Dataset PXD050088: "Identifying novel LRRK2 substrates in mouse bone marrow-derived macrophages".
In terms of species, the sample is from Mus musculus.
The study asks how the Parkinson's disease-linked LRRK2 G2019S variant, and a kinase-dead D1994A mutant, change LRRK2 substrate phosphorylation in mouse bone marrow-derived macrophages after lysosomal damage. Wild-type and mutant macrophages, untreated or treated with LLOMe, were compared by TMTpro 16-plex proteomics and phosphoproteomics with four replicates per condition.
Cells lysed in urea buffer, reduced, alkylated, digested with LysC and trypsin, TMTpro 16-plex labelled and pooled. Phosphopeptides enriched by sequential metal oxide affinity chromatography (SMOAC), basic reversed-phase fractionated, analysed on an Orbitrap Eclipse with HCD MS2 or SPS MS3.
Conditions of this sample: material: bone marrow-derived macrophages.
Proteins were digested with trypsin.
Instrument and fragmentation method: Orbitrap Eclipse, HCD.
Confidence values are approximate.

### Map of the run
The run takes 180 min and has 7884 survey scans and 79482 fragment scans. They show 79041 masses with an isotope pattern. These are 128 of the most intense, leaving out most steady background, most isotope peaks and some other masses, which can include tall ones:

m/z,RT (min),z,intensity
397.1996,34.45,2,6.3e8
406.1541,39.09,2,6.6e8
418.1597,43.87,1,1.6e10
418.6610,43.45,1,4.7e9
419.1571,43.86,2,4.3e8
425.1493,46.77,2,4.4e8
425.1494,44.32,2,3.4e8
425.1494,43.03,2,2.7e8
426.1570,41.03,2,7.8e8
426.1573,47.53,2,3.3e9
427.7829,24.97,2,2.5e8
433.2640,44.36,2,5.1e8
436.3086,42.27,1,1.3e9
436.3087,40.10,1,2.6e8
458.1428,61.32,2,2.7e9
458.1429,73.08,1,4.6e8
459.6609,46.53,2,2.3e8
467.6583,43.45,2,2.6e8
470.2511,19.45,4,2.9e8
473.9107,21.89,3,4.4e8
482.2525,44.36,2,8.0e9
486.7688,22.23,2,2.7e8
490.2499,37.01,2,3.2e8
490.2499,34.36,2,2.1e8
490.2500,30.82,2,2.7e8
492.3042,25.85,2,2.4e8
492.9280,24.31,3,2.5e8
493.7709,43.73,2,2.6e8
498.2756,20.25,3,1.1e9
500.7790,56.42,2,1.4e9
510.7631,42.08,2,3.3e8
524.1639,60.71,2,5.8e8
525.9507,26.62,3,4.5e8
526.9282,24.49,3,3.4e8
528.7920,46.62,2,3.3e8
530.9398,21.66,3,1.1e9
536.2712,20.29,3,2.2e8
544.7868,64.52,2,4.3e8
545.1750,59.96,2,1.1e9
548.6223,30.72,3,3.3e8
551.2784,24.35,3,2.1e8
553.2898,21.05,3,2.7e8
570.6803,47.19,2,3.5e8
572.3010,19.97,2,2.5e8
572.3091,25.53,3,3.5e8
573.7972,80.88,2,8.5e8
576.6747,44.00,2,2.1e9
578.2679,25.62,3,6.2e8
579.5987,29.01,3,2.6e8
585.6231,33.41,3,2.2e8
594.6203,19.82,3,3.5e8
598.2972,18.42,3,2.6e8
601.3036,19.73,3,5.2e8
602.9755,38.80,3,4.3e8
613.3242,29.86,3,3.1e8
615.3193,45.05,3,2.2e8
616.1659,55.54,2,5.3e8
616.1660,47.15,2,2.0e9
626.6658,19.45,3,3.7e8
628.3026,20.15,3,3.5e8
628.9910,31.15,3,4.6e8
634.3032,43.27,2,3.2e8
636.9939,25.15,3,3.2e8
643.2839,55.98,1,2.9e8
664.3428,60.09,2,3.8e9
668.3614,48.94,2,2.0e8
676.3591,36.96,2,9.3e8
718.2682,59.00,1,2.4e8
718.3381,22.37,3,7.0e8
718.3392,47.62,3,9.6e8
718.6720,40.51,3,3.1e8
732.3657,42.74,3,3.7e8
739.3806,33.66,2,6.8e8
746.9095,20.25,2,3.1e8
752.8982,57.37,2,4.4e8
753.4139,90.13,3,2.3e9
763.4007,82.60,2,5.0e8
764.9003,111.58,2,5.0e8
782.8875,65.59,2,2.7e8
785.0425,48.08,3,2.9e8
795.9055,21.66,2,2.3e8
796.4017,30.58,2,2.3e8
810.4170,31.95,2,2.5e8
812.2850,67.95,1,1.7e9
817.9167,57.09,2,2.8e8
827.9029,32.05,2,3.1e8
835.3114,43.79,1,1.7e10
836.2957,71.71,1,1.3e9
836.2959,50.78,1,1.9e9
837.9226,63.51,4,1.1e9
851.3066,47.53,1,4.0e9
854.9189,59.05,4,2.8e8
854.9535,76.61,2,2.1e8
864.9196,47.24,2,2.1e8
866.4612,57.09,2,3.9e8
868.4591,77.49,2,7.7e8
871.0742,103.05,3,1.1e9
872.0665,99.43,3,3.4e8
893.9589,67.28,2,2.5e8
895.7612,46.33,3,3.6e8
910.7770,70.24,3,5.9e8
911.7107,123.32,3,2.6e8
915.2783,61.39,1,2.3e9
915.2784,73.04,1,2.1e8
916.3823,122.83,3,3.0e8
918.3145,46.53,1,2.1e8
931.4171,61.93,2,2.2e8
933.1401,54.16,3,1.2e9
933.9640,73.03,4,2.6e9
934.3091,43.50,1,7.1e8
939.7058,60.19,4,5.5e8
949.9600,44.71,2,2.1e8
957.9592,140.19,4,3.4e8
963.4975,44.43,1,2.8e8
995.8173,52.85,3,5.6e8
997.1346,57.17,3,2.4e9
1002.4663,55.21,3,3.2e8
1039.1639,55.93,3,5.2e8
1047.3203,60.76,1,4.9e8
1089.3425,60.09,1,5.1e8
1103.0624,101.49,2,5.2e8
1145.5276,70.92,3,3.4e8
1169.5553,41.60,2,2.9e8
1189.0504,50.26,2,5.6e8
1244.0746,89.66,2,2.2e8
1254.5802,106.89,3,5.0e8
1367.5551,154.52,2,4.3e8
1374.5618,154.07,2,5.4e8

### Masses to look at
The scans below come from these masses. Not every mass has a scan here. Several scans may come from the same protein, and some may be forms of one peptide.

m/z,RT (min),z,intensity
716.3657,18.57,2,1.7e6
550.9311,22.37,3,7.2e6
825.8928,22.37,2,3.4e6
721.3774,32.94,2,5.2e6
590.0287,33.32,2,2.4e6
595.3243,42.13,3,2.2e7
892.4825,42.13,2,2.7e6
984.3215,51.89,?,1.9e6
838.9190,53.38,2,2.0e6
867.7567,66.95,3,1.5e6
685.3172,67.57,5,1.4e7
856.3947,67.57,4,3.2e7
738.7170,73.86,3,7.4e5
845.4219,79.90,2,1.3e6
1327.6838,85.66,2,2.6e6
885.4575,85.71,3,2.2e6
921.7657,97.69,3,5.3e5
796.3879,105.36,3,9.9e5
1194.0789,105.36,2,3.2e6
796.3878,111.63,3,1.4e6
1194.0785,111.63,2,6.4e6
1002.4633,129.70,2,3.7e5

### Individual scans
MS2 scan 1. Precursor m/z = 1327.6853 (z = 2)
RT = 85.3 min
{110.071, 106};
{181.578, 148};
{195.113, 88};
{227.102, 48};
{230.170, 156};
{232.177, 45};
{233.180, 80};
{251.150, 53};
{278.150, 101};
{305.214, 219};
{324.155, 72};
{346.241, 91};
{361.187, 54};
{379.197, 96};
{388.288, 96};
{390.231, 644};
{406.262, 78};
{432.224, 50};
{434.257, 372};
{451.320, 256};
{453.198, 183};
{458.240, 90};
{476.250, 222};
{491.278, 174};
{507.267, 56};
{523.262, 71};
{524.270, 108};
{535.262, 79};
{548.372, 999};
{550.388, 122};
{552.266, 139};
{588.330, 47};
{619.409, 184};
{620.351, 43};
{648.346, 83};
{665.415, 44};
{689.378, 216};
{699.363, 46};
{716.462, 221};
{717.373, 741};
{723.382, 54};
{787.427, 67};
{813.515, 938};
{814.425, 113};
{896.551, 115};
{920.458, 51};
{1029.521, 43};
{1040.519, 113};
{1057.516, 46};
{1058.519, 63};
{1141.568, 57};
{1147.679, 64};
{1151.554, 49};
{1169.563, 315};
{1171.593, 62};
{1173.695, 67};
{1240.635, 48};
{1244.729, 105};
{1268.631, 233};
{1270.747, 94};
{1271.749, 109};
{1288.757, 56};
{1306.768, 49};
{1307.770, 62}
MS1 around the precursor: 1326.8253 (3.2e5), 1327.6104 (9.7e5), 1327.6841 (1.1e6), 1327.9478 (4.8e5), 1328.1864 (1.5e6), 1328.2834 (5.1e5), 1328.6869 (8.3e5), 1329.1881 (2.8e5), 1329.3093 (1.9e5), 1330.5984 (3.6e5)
Peaks accounted for: int(PP) (195.113); int(PE) (227.102); cleaved tag (305.214); int(PEP) (324.155); a1+ (406.262); b1+ (434.257); y1+ (451.320); int(EPPE) (453.198); b2+ (491.278); y2+ (548.372); int(PPEEV) (552.266); b3+ (588.330); y3+ (619.409); a4+ (689.378); b4-H2O+ (699.363); y4+ (716.462); b4+ (717.373); y5+ (813.515); b5+ (814.425); y6-H3PO4+ (896.551); b7+ (1040.519); a8+ (1141.568); b8-H2O+ (1151.554); b8+ (1169.563); a9+ (1240.635); b9+ (1268.631); y10-H3PO4+ (1288.757)
Peptide: (+304.21)-EGPEPPEEVPPPTT(+79.97)PPAPK(+304.21) (95%)
From: Protein PRRC2A (Prrc2a, Q7TSC1)

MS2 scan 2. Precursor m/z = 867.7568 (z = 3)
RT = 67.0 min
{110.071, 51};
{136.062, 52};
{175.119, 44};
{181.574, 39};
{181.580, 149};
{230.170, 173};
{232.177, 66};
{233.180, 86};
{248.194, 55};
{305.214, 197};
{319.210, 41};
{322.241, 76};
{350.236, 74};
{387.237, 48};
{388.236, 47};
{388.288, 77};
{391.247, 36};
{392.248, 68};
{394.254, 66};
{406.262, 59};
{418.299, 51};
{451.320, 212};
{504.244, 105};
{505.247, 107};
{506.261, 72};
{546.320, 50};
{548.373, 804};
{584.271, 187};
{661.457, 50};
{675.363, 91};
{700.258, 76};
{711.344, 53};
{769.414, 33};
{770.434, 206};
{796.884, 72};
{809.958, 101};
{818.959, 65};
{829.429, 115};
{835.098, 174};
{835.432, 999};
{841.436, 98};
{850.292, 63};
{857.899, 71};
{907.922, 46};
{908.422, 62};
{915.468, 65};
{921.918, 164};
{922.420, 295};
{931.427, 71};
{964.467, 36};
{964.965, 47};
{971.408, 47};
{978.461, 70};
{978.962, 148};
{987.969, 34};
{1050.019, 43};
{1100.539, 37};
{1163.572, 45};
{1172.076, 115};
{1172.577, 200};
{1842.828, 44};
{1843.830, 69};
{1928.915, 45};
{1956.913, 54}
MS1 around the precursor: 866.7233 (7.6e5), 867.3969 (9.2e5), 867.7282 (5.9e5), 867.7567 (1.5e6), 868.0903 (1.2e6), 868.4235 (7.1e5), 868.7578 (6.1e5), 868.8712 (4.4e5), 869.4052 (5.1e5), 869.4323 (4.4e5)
Peaks accounted for: cleaved tag (305.214); y4-NH3++ (387.237); b1+ (406.262); y1+ (451.320); b3-H3PO4+ (546.320); y2+ (548.373); y3+ (661.457); b4-H3PO4+ (675.363); b11-H3PO4++ (711.344); p-H3PO4+++ (835.098); b14-H3PO4++ (921.918); b14-H3PO4++ 13C (922.420); b15-H3PO4++ (978.461); b15-H3PO4++ 13C (978.962); b14-H3PO4+ (1842.828); b14-H3PO4+ 13C (1843.830)
Peptide: (+304.21)-TAS(+79.97)ETRSEGSEYEEIPK(+304.21) (60%); alternatively (+304.21)-TASETRSEGS(+79.97)EYEEIPK(+304.21) (10%); alternatively (+304.21)-TASETRS(+79.97)EGSEYEEIPK(+304.21) (10%); alternatively (+304.21)-TASET(+79.97)RSEGSEYEEIPK(+304.21) (5%)
The peaks do not settle the modification site.
From: Protein PRRC2A (Prrc2a, Q7TSC1)

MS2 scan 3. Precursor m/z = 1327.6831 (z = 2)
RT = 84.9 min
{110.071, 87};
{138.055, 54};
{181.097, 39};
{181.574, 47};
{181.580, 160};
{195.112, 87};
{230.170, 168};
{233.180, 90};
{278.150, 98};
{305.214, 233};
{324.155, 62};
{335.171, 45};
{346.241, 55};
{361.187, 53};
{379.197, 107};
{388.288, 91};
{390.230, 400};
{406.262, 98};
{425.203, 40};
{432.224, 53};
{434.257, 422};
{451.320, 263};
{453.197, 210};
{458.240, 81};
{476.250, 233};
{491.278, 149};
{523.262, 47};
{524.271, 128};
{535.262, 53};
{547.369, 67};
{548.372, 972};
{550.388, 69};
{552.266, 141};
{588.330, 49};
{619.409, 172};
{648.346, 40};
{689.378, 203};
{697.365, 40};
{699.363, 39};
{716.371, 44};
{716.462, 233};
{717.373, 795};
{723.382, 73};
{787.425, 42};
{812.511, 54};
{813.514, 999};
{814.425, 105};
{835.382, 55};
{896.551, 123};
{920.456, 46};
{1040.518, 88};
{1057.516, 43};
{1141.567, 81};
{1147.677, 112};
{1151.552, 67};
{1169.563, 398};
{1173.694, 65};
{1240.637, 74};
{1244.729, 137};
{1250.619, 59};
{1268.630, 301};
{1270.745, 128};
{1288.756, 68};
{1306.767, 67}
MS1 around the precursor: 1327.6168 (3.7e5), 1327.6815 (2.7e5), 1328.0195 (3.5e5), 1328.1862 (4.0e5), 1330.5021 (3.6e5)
Same precursor as scan 1 and at about the same time. Shared peaks include scan 1's b7+, b8+, b9+, y1+, y2+, y3+, y4+ and y5+.
Peaks accounted for: int(PP) (195.112); cleaved tag (305.214); int(PEP) (324.155); a1+ (406.262); b1+ (434.257); y1+ (451.320); int(EPPE) (453.197); b2+ (491.278); y2+ (548.372); int(PPEEV) (552.266); b3+ (588.330); y3+ (619.409); a4+ (689.378); b4-H2O+ (699.363); y4+ (716.462); b4+ (717.373); y5+ (813.514); b5+ (814.425); y6-H3PO4+ (896.551); b7+ (1040.518); a8+ (1141.567); b8-H2O+ (1151.552); b8+ (1169.563); a9+ (1240.637); b9-H2O+ (1250.619); b9+ (1268.630); y10-H3PO4+ (1288.756)
Peptide: (+304.21)-EGPEPPEEVPPPTT(+79.97)PPAPK(+304.21) (98%)
From: Protein PRRC2A (Prrc2a, Q7TSC1)

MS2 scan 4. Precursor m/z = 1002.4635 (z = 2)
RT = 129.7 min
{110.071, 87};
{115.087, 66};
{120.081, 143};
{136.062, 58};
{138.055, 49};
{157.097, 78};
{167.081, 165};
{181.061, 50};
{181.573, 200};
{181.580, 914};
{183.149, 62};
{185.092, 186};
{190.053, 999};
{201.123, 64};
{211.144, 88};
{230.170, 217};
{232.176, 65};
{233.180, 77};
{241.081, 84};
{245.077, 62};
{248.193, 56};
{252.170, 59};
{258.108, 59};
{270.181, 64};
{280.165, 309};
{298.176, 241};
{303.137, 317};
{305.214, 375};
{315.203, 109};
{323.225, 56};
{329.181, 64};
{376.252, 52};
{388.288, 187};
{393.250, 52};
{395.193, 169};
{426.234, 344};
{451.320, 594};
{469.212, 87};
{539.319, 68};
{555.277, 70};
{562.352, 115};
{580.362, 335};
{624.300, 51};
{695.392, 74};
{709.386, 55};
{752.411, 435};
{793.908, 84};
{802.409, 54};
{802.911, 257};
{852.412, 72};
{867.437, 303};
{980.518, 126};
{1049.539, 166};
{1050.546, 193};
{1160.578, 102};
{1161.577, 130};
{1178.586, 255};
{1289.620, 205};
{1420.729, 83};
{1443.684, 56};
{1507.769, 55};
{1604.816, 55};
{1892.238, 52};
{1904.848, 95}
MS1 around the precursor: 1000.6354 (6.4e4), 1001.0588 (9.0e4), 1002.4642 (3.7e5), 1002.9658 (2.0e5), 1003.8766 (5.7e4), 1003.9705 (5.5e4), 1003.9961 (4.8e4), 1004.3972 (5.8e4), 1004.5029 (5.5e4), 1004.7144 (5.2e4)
Peaks accounted for: b1+ (190.053); int(LPS-H2O) (280.165); int(LPS) (298.176); b2+ (303.137); cleaved tag (305.214); int(SLQ) (329.181); int(PSLQ) (426.234); y1+ (451.320); b4-H2O+ (469.212); int(PSLQE) (555.277); y2-H2O+ (562.352); y2+ (580.362); y3+ (695.392); y4+ (752.411); y12-H3PO4++ (802.409); y5+ (867.437); y6+ (980.518); y7-H3PO4+ (1049.539); y7-H3PO4+ 13C (1050.546); y8-H3PO4+ (1178.586)
Peptide: (+42.01)-M(+15.99)LPSLQES(+79.97)LDGDEK(+304.21) (98%)
From: Protein Njmu-R1 (Q9CYI0)

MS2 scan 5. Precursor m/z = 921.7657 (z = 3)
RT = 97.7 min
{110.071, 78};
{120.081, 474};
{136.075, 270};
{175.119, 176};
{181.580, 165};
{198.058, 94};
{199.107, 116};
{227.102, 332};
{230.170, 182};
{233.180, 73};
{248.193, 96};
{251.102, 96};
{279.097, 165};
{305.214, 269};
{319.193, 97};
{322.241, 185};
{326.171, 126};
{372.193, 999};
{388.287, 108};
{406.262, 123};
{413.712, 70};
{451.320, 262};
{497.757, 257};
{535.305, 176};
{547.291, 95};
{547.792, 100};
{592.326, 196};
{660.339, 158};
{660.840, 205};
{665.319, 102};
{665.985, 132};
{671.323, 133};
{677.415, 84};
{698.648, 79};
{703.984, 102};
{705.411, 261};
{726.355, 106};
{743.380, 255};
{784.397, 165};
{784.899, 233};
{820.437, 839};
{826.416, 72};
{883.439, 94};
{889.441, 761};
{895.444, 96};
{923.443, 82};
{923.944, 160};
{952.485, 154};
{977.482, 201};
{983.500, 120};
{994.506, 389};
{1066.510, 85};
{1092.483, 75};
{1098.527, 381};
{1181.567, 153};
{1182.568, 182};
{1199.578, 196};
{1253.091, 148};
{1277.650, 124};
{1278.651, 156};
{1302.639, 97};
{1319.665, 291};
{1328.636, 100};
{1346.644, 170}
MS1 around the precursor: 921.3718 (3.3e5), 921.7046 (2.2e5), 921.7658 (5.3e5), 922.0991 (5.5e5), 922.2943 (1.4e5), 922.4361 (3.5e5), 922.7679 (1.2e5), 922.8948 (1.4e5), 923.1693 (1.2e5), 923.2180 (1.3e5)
Peaks accounted for: immonium F (120.081); immonium Y (136.075); y1+ (175.119); int(PE-CO) (199.107); int(PE) (227.102); int(DY-CO) (251.102); int(DY) (279.097); cleaved tag (305.214); int(PEV) (326.171); y6++ (372.193); b1+ (406.262); y7-H3PO4++ (413.712); y9-H3PO4++ (497.757); b2+ (535.305); y10-H3PO4++ (547.291); y10-H3PO4++ 13C (547.792); b3+ (592.326); y12-H3PO4++ (660.339); y12-H3PO4++ 13C (660.840); a4+ (677.415); b4+ (705.411); y6-NH3+ (726.355); y6+ (743.380); y14-H3PO4++ (784.397); y14-H3PO4++ 13C (784.899); b5+ (820.437); y7-H3PO4+ (826.416); y16-H3PO4++ (923.443); y16-H3PO4++ 13C (923.944); b6+ (983.500); y9-H3PO4+ (994.506); y9+ (1092.483); b7+ (1098.527); b8-H2O+ (1181.567); b8-H2O+ 13C (1182.568); b8+ (1199.578); y12-H3PO4+ (1319.665); b9-H2O+ (1328.636); b9+ (1346.644)
Peptide: (+304.21)-TEGLDYDTFPEVPAT(+79.97)PGERER (99%)
From: Solute carrier family 2, facilitated glucose transporter member 6 (Slc2a6, Q3UDF0)

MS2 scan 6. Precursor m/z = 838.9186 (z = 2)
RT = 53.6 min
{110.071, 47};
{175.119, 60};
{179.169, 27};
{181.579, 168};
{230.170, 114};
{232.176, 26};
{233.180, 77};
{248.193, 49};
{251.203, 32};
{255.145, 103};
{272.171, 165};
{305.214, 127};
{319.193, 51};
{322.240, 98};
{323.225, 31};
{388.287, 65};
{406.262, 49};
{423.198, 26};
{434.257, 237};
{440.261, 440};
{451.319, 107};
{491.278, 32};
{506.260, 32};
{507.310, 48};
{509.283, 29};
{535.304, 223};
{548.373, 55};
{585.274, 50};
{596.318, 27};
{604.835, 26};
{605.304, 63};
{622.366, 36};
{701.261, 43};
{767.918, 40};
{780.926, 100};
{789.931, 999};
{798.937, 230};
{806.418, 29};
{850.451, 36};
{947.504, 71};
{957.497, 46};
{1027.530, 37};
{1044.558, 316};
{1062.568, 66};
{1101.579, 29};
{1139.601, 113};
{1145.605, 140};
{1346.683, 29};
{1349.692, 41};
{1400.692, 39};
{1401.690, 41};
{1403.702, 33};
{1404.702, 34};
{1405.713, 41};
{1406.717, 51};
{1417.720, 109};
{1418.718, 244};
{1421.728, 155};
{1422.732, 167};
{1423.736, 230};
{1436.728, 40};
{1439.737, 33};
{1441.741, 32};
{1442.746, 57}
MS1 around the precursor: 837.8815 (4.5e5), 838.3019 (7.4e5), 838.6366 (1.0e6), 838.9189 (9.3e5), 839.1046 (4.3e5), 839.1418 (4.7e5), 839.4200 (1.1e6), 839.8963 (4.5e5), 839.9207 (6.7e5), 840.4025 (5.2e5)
Peaks accounted for: y1+ (175.119); y2-NH3+ (255.145); y2+ (272.171); cleaved tag (305.214); a1+ (406.262); int(PPGGN) (423.198); b1+ (434.257); y4+ (440.261); a2+ (507.310); y5-H3PO4+ (509.283); b2+ (535.304); y6-H3PO4+ (622.366); p-H3PO4++ (789.931); y9-H3PO4+ (850.451); y10-H3PO4+ (947.504); b7+ (957.497); y11-H3PO4+ (1044.558); b9-H3PO4+ (1139.601); y12-H3PO4+ (1145.605)
Peptide: (+304.21)-ETPPGGNLS(+79.97)PAPR (99%)
From: Protein PRRC2A (Prrc2a, Q7TSC1)

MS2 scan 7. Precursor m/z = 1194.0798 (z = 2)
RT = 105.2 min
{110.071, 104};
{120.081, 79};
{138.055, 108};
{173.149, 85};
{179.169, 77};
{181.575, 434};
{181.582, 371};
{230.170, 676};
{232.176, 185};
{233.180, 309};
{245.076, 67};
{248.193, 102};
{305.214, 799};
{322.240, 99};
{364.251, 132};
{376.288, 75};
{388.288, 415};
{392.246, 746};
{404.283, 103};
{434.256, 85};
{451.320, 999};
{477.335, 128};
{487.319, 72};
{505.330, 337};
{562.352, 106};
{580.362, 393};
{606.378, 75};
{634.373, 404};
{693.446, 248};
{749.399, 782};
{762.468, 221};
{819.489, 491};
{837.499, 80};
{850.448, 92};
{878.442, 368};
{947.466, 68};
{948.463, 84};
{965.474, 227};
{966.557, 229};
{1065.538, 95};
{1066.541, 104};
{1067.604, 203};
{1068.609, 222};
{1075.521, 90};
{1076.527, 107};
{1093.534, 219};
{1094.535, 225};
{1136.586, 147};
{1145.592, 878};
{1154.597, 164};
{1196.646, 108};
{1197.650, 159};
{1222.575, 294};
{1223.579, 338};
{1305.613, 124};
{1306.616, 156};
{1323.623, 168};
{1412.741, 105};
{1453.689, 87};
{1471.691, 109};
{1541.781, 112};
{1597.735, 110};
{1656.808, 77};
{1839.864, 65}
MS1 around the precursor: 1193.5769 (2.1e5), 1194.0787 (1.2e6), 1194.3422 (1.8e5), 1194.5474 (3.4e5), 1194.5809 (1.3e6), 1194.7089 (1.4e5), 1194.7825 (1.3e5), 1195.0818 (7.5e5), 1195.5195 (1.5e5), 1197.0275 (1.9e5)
Peaks accounted for: immonium F (120.081); int(ED) (245.076); cleaved tag (305.214); a1+ (364.251); b1+ (392.246); y1+ (451.320); a2+ (477.335); b2-H2O+ (487.319); b2+ (505.330); y2-H2O+ (562.352); y2+ (580.362); a3+ (606.378); b3+ (634.373); y3+ (693.446); b4+ (749.399); y4-H3PO4+ (762.468); y5-H3PO4+ (819.489); a5+ (850.448); b5+ (878.442); b6-H2O+ (947.466); b6+ (965.474); y6-H3PO4+ (966.557); a7+ (1065.538); a7+ 13C (1066.541); y7-H3PO4+ (1067.604); y7-H3PO4+ 13C (1068.609); b7-H2O+ (1075.521); b7-H2O+ 13C (1076.527); b7+ (1093.534); b7+ 13C (1094.535); y8-H3PO4+ (1196.646); y8-H3PO4+ 13C (1197.650); b8+ (1222.575); b8+ 13C (1223.579); b9-H2O+ (1305.613); b9-H2O+ 13C (1306.616); b9+ (1323.623)
Peptide: (+304.21)-SLEDESQETFGS(+79.97)LEK(+304.21) (99%)
From: Nestin (Nes, Q6P5H2)

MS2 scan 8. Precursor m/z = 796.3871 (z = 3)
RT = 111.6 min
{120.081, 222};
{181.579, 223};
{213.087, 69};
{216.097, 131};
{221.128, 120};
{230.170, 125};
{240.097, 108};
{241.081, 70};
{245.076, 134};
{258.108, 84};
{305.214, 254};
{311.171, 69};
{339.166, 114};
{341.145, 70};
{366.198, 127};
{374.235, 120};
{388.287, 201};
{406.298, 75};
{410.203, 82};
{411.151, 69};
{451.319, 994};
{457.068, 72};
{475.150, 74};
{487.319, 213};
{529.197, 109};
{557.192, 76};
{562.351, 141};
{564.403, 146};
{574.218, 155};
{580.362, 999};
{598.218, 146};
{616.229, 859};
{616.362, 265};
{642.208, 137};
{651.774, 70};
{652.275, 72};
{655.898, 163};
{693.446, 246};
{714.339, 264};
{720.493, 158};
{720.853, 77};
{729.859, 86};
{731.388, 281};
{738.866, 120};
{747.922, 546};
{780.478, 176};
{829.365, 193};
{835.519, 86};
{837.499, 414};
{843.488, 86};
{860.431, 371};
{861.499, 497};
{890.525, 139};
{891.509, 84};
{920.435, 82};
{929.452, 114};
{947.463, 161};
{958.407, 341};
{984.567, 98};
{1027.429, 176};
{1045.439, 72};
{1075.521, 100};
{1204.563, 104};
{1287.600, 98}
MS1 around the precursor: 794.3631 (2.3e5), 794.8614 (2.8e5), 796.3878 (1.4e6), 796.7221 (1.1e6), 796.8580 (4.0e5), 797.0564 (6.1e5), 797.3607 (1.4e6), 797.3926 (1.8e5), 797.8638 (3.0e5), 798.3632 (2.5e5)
Same neutral mass as scan 7, at another charge, but 6 min later. A modification may sit on another residue here, which would move the fragments between the two sites. The peaks in common include scan 7's y1+, y2+ and y3+.
Peaks accounted for: immonium F (120.081); int(SQ) (216.097); int(QE-H2O) (240.097); int(ED) (245.076); int(QE) (258.108); cleaved tag (305.214); y1+ (451.319); b2-H3PO4+ (487.319); y2-H2O+ (562.351); y2+ (580.362); b3-H3PO4+ (616.362); y3+ (693.446); b3+ (714.339); b4-H3PO4+ (731.388); y4+ (780.478); b4+ (829.365); y5+ (837.499); b5-H3PO4+ (860.431); b6-H3PO4+ (947.463); b5+ (958.407); y6+ (984.567); b6-H2O+ (1027.429); b6+ (1045.439); b7-H3PO4+ (1075.521); b8-H3PO4+ (1204.563)
Peptide: (+304.21)-S(+79.97)LEDESQETFGSLEK(+304.21) (99%)
From: Nestin (Nes, Q6P5H2)

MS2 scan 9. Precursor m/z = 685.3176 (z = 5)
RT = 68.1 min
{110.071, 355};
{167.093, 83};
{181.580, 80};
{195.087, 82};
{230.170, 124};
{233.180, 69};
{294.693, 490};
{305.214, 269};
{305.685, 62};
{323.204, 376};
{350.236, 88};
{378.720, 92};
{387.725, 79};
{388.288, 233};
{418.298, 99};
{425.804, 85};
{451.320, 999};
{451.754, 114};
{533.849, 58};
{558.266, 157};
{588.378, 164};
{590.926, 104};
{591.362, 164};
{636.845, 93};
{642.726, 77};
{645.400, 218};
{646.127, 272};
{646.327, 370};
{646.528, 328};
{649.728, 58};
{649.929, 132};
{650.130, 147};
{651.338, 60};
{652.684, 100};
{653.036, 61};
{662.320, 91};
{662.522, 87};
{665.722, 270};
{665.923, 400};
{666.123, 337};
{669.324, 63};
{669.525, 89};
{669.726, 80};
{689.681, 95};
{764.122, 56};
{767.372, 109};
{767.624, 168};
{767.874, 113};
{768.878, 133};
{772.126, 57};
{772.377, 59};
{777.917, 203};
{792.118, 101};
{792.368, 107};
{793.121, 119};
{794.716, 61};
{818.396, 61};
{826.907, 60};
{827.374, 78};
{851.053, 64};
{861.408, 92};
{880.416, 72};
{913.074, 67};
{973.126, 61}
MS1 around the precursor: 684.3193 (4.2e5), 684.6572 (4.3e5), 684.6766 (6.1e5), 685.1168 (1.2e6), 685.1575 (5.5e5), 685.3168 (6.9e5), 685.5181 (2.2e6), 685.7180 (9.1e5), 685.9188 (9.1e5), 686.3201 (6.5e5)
Peaks accounted for: immonium H (110.071); int(GH-CO) (167.093); int(GH) (195.087); y2++ (294.693); cleaved tag (305.214); y3++ (323.204); y4-H2O++ (378.720); y4++ (387.725); b1+ (418.298); b2++ (425.804); y1+ (451.320); y6++ (451.754); b4-H3PO4++ (533.849); y2+ (588.378); y13+++ (590.926); b5-H3PO4++ (591.362); y3+ (645.400); p-H3PO4^5 (665.722); p-H3PO4^5 13C (665.923); p-H3PO4^5 13C2 (666.123); b8-H3PO4++ (777.917); b8-NH3++ (818.396); b8++ (826.907)
Peptide: (+304.21)-LK(+304.21)FS(+79.97)DEEDGRDS(+79.97)DEEGAEGHK(+304.21) (99%)
From: Protein PRRC2A (Prrc2a, Q7TSC1)

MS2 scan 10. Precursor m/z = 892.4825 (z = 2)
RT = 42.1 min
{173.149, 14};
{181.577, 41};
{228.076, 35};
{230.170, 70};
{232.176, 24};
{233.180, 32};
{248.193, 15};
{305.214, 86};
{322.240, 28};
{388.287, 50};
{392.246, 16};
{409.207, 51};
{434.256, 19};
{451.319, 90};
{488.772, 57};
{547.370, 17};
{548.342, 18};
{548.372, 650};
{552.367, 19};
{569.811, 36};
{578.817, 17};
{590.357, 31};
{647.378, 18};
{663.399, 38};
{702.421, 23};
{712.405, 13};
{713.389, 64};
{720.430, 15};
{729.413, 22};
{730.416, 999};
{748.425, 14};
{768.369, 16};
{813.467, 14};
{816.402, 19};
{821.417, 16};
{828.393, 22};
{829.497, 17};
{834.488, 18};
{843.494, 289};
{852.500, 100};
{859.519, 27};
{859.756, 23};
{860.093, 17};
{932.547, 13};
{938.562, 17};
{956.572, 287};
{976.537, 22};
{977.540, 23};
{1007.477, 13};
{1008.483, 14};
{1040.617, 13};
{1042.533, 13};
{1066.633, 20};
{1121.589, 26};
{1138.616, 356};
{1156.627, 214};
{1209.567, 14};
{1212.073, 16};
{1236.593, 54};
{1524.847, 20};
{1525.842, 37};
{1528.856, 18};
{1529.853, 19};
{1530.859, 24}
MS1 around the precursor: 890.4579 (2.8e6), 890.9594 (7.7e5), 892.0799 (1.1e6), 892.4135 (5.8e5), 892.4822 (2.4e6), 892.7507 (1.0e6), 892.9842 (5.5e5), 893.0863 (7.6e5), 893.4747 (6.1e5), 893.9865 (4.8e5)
Peaks accounted for: cleaved tag (305.214); int(PPVD) (409.207); b1+ (434.256); y1+ (451.319); y2+ (548.372); b8-H3PO4++ (569.811); b2+ (590.357); b3+ (647.378); y3+ (663.399); b4-H3PO4+ (730.416); b4+ (828.393); p-H3PO4++ (843.494); y5+ (859.519); y6-H2O+ (938.562); y6+ (956.572); b8-H3PO4+ (1138.616); b8+ (1236.593)
Peptide: (+304.21)-ERGT(+79.97)PPVDPK(+304.21) (99%)
From: Protein PRRC2A (Prrc2a, Q7TSC1)

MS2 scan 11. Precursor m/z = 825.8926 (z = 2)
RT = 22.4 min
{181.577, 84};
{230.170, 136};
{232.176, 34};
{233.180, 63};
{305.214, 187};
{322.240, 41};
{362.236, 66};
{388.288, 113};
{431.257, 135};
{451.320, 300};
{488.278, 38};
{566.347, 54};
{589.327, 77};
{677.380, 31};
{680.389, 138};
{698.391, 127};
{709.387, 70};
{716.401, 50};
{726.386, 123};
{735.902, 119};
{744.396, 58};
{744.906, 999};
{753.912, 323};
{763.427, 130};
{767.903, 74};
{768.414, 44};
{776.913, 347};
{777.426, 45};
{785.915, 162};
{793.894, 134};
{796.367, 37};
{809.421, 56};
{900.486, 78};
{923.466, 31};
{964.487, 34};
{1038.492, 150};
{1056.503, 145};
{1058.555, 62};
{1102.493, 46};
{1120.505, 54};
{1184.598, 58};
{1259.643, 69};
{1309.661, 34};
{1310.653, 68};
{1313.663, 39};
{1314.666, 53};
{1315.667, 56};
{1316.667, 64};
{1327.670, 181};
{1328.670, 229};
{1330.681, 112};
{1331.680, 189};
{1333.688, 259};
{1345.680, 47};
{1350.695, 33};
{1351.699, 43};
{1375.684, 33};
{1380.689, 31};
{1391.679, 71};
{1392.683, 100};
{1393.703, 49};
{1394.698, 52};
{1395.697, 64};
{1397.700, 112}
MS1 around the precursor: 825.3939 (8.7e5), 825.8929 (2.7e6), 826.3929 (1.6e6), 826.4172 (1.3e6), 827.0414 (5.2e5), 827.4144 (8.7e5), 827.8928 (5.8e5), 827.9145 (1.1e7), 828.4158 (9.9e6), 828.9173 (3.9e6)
Peaks accounted for: cleaved tag (305.214); b1+ (362.236); b2-H3PO4+ (431.257); y1+ (451.320); b3-H3PO4+ (488.278); y2+ (566.347); b4-H3PO4+ (589.327); y3+ (680.389); b5-H3PO4+ (726.386); y4-CH4SO+ (763.427); p-CH4SO++ (793.894); y4-H2O+ (809.421); y5-CH4SO+ (900.486); y5+ (964.487); y7-CH4SO+ (1058.555); b8-H3PO4+ (1102.493)
Peptide: (+304.21)-GS(+79.97)GTHM(+15.99)NDK(+304.21) (95%); alternatively (+304.21)-GSGT(+79.97)HM(+15.99)NDK(+304.21) (5%)
The peaks do not settle the modification site.
From: Basigin (Bsg, P18572)

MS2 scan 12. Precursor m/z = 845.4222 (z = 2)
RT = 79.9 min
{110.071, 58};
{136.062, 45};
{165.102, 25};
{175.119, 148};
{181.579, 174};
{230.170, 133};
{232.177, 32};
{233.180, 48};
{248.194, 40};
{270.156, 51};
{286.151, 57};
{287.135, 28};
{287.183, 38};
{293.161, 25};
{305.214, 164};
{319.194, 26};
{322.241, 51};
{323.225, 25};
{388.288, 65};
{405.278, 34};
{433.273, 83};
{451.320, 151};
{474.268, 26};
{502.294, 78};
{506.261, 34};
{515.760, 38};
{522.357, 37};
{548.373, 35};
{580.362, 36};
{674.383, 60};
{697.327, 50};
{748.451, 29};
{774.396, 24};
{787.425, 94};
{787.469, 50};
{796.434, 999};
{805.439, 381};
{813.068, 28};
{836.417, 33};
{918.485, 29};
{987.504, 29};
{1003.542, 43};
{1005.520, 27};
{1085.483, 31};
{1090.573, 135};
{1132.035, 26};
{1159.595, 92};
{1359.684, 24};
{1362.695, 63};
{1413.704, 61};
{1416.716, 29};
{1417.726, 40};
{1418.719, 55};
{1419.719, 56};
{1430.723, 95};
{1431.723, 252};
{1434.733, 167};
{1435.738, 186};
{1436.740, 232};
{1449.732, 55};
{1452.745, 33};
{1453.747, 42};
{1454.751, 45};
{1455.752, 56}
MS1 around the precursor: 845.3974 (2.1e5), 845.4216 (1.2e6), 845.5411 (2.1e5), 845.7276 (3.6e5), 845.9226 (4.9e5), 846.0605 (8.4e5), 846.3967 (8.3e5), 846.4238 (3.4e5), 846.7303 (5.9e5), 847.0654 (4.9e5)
Peaks accounted for: y1+ (175.119); y2-H2O+ (286.151); y2-NH3+ (287.135); cleaved tag (305.214); a1+ (405.278); b1+ (433.273); y4+ (474.268); b2-H3PO4+ (502.294); y6+ (674.383); y7+ (787.469); p-H3PO4++ (796.434); p-H2O++ (836.417); b6-H3PO4+ (918.485); y9+ (1003.542); b7-H3PO4+ (1005.520); b7-H2O+ (1085.483); y10+ (1090.573); y11-H3PO4+ (1159.595)
Peptide: (+304.21)-QS(+79.97)SSEISLAVER (98%)
From: Protein PRRC2A (Prrc2a, Q7TSC1)

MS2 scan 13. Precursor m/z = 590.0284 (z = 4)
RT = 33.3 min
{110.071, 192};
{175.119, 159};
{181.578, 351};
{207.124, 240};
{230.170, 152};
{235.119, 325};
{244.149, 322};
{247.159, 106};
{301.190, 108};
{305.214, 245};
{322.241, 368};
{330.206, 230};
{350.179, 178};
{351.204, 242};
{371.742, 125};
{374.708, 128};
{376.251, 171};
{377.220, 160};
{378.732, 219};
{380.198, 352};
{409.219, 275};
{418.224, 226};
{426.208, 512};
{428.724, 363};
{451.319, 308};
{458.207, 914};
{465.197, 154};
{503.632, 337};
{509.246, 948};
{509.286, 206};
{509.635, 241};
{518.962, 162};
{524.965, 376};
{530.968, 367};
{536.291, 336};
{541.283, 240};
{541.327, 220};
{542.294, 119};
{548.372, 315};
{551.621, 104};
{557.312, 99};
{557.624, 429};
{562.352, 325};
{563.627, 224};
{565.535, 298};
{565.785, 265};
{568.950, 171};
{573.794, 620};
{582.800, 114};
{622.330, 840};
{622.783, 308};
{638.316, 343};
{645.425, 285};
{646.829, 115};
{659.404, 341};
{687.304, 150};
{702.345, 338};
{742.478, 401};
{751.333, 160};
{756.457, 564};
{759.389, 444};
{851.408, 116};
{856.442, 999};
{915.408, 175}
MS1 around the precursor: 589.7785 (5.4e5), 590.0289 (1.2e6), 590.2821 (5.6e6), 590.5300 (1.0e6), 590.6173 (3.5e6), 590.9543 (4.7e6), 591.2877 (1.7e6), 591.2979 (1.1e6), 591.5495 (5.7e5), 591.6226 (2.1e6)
Peaks accounted for: immonium H (110.071); y1+ (175.119); cleaved tag (305.214); b4-H3PO4++ (351.204); y6++ (380.198); y7++ (428.724); y4+ (509.246); p-H3PO4++++ (565.535); p-H3PO4++++ 13C (565.785); b9-H3PO4++ (573.794); y5+ (622.330); b9++ (622.783); b10-H3PO4++ (638.316); b10++ (687.304); b11-H3PO4++ (702.345); b11++ (751.333); y6+ (759.389); y7+ (856.442)
Peptide: (+304.21)-GRNS(+79.97)ATSADEQPHIGNYR (85%)
From: Serine/threonine-protein kinase MARK2 (Mark2, Q05512)

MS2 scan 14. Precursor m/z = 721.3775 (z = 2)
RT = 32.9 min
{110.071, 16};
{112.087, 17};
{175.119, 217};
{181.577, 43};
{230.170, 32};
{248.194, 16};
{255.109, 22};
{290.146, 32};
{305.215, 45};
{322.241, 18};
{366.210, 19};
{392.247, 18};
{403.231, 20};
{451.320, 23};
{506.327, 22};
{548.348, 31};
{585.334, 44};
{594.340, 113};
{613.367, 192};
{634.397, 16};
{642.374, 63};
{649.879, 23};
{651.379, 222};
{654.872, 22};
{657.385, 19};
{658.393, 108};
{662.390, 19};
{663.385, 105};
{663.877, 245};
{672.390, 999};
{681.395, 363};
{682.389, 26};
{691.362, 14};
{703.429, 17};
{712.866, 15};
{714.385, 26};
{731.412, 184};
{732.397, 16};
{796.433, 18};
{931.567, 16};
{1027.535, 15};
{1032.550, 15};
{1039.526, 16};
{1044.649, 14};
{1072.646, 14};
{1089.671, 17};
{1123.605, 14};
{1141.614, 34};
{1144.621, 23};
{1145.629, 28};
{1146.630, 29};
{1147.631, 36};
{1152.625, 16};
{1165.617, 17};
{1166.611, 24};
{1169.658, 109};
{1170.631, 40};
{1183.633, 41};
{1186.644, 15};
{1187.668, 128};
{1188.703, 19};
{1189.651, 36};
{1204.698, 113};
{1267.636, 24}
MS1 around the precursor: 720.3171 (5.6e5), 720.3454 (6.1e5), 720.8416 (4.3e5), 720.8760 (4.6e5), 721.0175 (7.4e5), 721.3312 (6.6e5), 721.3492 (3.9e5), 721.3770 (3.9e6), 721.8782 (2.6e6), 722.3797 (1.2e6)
Peaks accounted for: immonium R-NH3 (112.087); y1+ (175.119); y2+ (290.146); cleaved tag (305.215); b4-H3PO4++ (366.210); b1+ (392.247); y3+ (403.231); b2+ (548.348); b8-H3PO4++ (585.334); y5+ (613.367); a3+ (634.397); b3+ (662.390); p-H3PO4++ (672.390); y6-H3PO4+ (682.389); p-NH3++ (712.866); b4-H3PO4+ (731.412); y7-H3PO4+ (796.433); b6+ (1039.526); b8-H3PO4+ (1169.658); b8+ (1267.636)
Peptide: (+304.21)-SRNS(+79.97)PLLDR (99%)
From: Serine/threonine-protein kinase MARK2 (Mark2, Q05512)

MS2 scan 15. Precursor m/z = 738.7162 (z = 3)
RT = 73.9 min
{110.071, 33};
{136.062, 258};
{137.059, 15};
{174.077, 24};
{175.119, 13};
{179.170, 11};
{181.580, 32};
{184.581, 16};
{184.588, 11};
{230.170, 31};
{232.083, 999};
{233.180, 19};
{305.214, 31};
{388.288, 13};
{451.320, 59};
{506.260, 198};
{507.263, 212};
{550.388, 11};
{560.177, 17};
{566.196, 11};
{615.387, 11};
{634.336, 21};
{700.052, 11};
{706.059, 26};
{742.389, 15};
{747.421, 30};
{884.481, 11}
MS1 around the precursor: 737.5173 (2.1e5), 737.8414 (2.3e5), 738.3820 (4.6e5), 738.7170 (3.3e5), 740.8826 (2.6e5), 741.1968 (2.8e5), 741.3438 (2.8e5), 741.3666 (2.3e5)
Peaks accounted for: immonium H (110.071); cleaved tag (305.214); y1+ (451.320); y2+ (550.388); b3+ (634.336); b4+ (747.421); b5+ (884.481)
Peptide: (+304.21)-EEAIHPSLGEES(+79.97)VK(+304.21) at M+1 (60%); alternatively (+304.21)-EEAIHPS(+79.97)LGEESVK(+304.21) at M+1 (30%)
The peaks do not settle the modification site.
From: Nestin (Nes, Q6P5H2)

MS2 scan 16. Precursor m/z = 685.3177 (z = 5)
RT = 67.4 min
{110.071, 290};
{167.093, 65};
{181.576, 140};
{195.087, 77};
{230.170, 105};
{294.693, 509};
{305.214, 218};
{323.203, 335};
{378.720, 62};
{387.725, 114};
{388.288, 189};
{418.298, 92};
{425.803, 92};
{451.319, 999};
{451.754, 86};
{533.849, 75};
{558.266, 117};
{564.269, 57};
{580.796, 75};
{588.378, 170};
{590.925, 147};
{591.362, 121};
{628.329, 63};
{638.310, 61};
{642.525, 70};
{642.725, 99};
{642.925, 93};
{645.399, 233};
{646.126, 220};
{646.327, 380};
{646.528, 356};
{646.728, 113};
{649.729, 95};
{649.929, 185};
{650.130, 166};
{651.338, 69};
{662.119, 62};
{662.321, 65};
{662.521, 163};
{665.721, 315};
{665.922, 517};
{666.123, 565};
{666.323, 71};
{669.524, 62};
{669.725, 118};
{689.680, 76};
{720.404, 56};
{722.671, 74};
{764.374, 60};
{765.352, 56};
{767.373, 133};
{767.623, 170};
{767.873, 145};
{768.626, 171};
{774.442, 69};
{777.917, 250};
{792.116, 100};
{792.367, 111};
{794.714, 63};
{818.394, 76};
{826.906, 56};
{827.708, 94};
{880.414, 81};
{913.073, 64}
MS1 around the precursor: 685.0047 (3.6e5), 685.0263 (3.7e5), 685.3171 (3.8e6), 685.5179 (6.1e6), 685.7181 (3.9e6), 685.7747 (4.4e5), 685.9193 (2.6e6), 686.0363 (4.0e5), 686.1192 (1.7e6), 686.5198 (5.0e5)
The same precursor as scan 9. The peaks in common include that scan's y1+, y2+, y2++, y3+, y3++, y4++, y6++ and y13+++.
Peaks accounted for: immonium H (110.071); int(GH-CO) (167.093); int(GH) (195.087); y2++ (294.693); cleaved tag (305.214); y3++ (323.203); y4-H2O++ (378.720); y4++ (387.725); b1+ (418.298); b2++ (425.803); y1+ (451.319); y6++ (451.754); b4-H3PO4++ (533.849); y8++ (580.796); y2+ (588.378); y13+++ (590.925); b5-H3PO4++ (591.362); y9++ (638.310); y3+ (645.399); p-H3PO4^5 (665.721); p-H3PO4^5 13C (665.922); p-H3PO4^5 13C2 (666.123); p-H3PO4^5 13C3 (666.323); b7-H3PO4++ (720.404); y4+ (774.442); b8-H3PO4++ (777.917); b8-NH3++ (818.394); b8++ (826.906)
Peptide: (+304.21)-LK(+304.21)FS(+79.97)DEEDGRDS(+79.97)DEEGAEGHK(+304.21) (99%)
From: Protein PRRC2A (Prrc2a, Q7TSC1)

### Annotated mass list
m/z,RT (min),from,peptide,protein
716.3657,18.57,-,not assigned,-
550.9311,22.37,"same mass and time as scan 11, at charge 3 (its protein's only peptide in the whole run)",(+304.21)-GS(+79.97)GTHM(+15.99)NDK(+304.21) (site uncertain),Bsg (rests on one peptide)
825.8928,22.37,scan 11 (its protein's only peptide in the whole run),(+304.21)-GS(+79.97)GTHM(+15.99)NDK(+304.21) (site uncertain),Bsg (rests on one peptide)
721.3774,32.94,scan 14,(+304.21)-SRNS(+79.97)PLLDR,Mark2
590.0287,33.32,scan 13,(+304.21)-GRNS(+79.97)ATSADEQPHIGNYR,Mark2
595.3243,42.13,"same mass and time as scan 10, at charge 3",(+304.21)-ERGT(+79.97)PPVDPK(+304.21),Prrc2a
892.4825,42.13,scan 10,(+304.21)-ERGT(+79.97)PPVDPK(+304.21),Prrc2a
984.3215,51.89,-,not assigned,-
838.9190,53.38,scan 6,(+304.21)-ETPPGGNLS(+79.97)PAPR,Prrc2a
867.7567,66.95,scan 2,(+304.21)-TAS(+79.97)ETRSEGSEYEEIPK(+304.21) (site uncertain),Prrc2a
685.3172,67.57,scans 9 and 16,(+304.21)-LK(+304.21)FS(+79.97)DEEDGRDS(+79.97)DEEGAEGHK(+304.21),Prrc2a
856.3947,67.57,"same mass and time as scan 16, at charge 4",(+304.21)-LK(+304.21)FS(+79.97)DEEDGRDS(+79.97)DEEGAEGHK(+304.21),Prrc2a
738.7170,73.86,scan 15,(+304.21)-EEAIHPSLGEES(+79.97)VK(+304.21) at M+1 (site uncertain),Nes
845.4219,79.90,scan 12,(+304.21)-QS(+79.97)SSEISLAVER,Prrc2a
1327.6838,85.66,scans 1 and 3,(+304.21)-EGPEPPEEVPPPTT(+79.97)PPAPK(+304.21),Prrc2a
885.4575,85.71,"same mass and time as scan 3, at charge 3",(+304.21)-EGPEPPEEVPPPTT(+79.97)PPAPK(+304.21),Prrc2a
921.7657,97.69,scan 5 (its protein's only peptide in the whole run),(+304.21)-TEGLDYDTFPEVPAT(+79.97)PGERER,Slc2a6 (rests on one peptide)
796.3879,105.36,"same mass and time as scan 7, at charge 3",(+304.21)-SLEDESQETFGS(+79.97)LEK(+304.21),Nes
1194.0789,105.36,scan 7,(+304.21)-SLEDESQETFGS(+79.97)LEK(+304.21),Nes
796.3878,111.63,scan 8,(+304.21)-S(+79.97)LEDESQETFGSLEK(+304.21),Nes
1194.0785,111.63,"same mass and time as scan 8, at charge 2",(+304.21)-S(+79.97)LEDESQETFGSLEK(+304.21),Nes
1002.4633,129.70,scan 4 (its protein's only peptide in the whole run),(+42.01)-M(+15.99)LPSLQES(+79.97)LDGDEK(+304.21),Protein Njmu-R1 (Q9CYI0) (rests on one peptide)

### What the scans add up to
- Scans 1, 2, 3, 6, 9, 10, 12 and 16: 6 peptides of Protein PRRC2A (Prrc2a, Q7TSC1). These scans cover residues 339-359, 453-464, 596-614, 779-788, 994-1006 and 1081-1097 of its 2158 residues.
- Scans 7, 8 and 15: 2 peptides of Nestin (Nes, Q6P5H2). These scans cover residues 1010-1024 and 1374-1387 of its 1864 residues.
- Scans 13 and 14: 2 peptides of Serine/threonine-protein kinase MARK2 (Mark2, Q05512). These scans cover residues 37-54 and 480-488 of its 776 residues.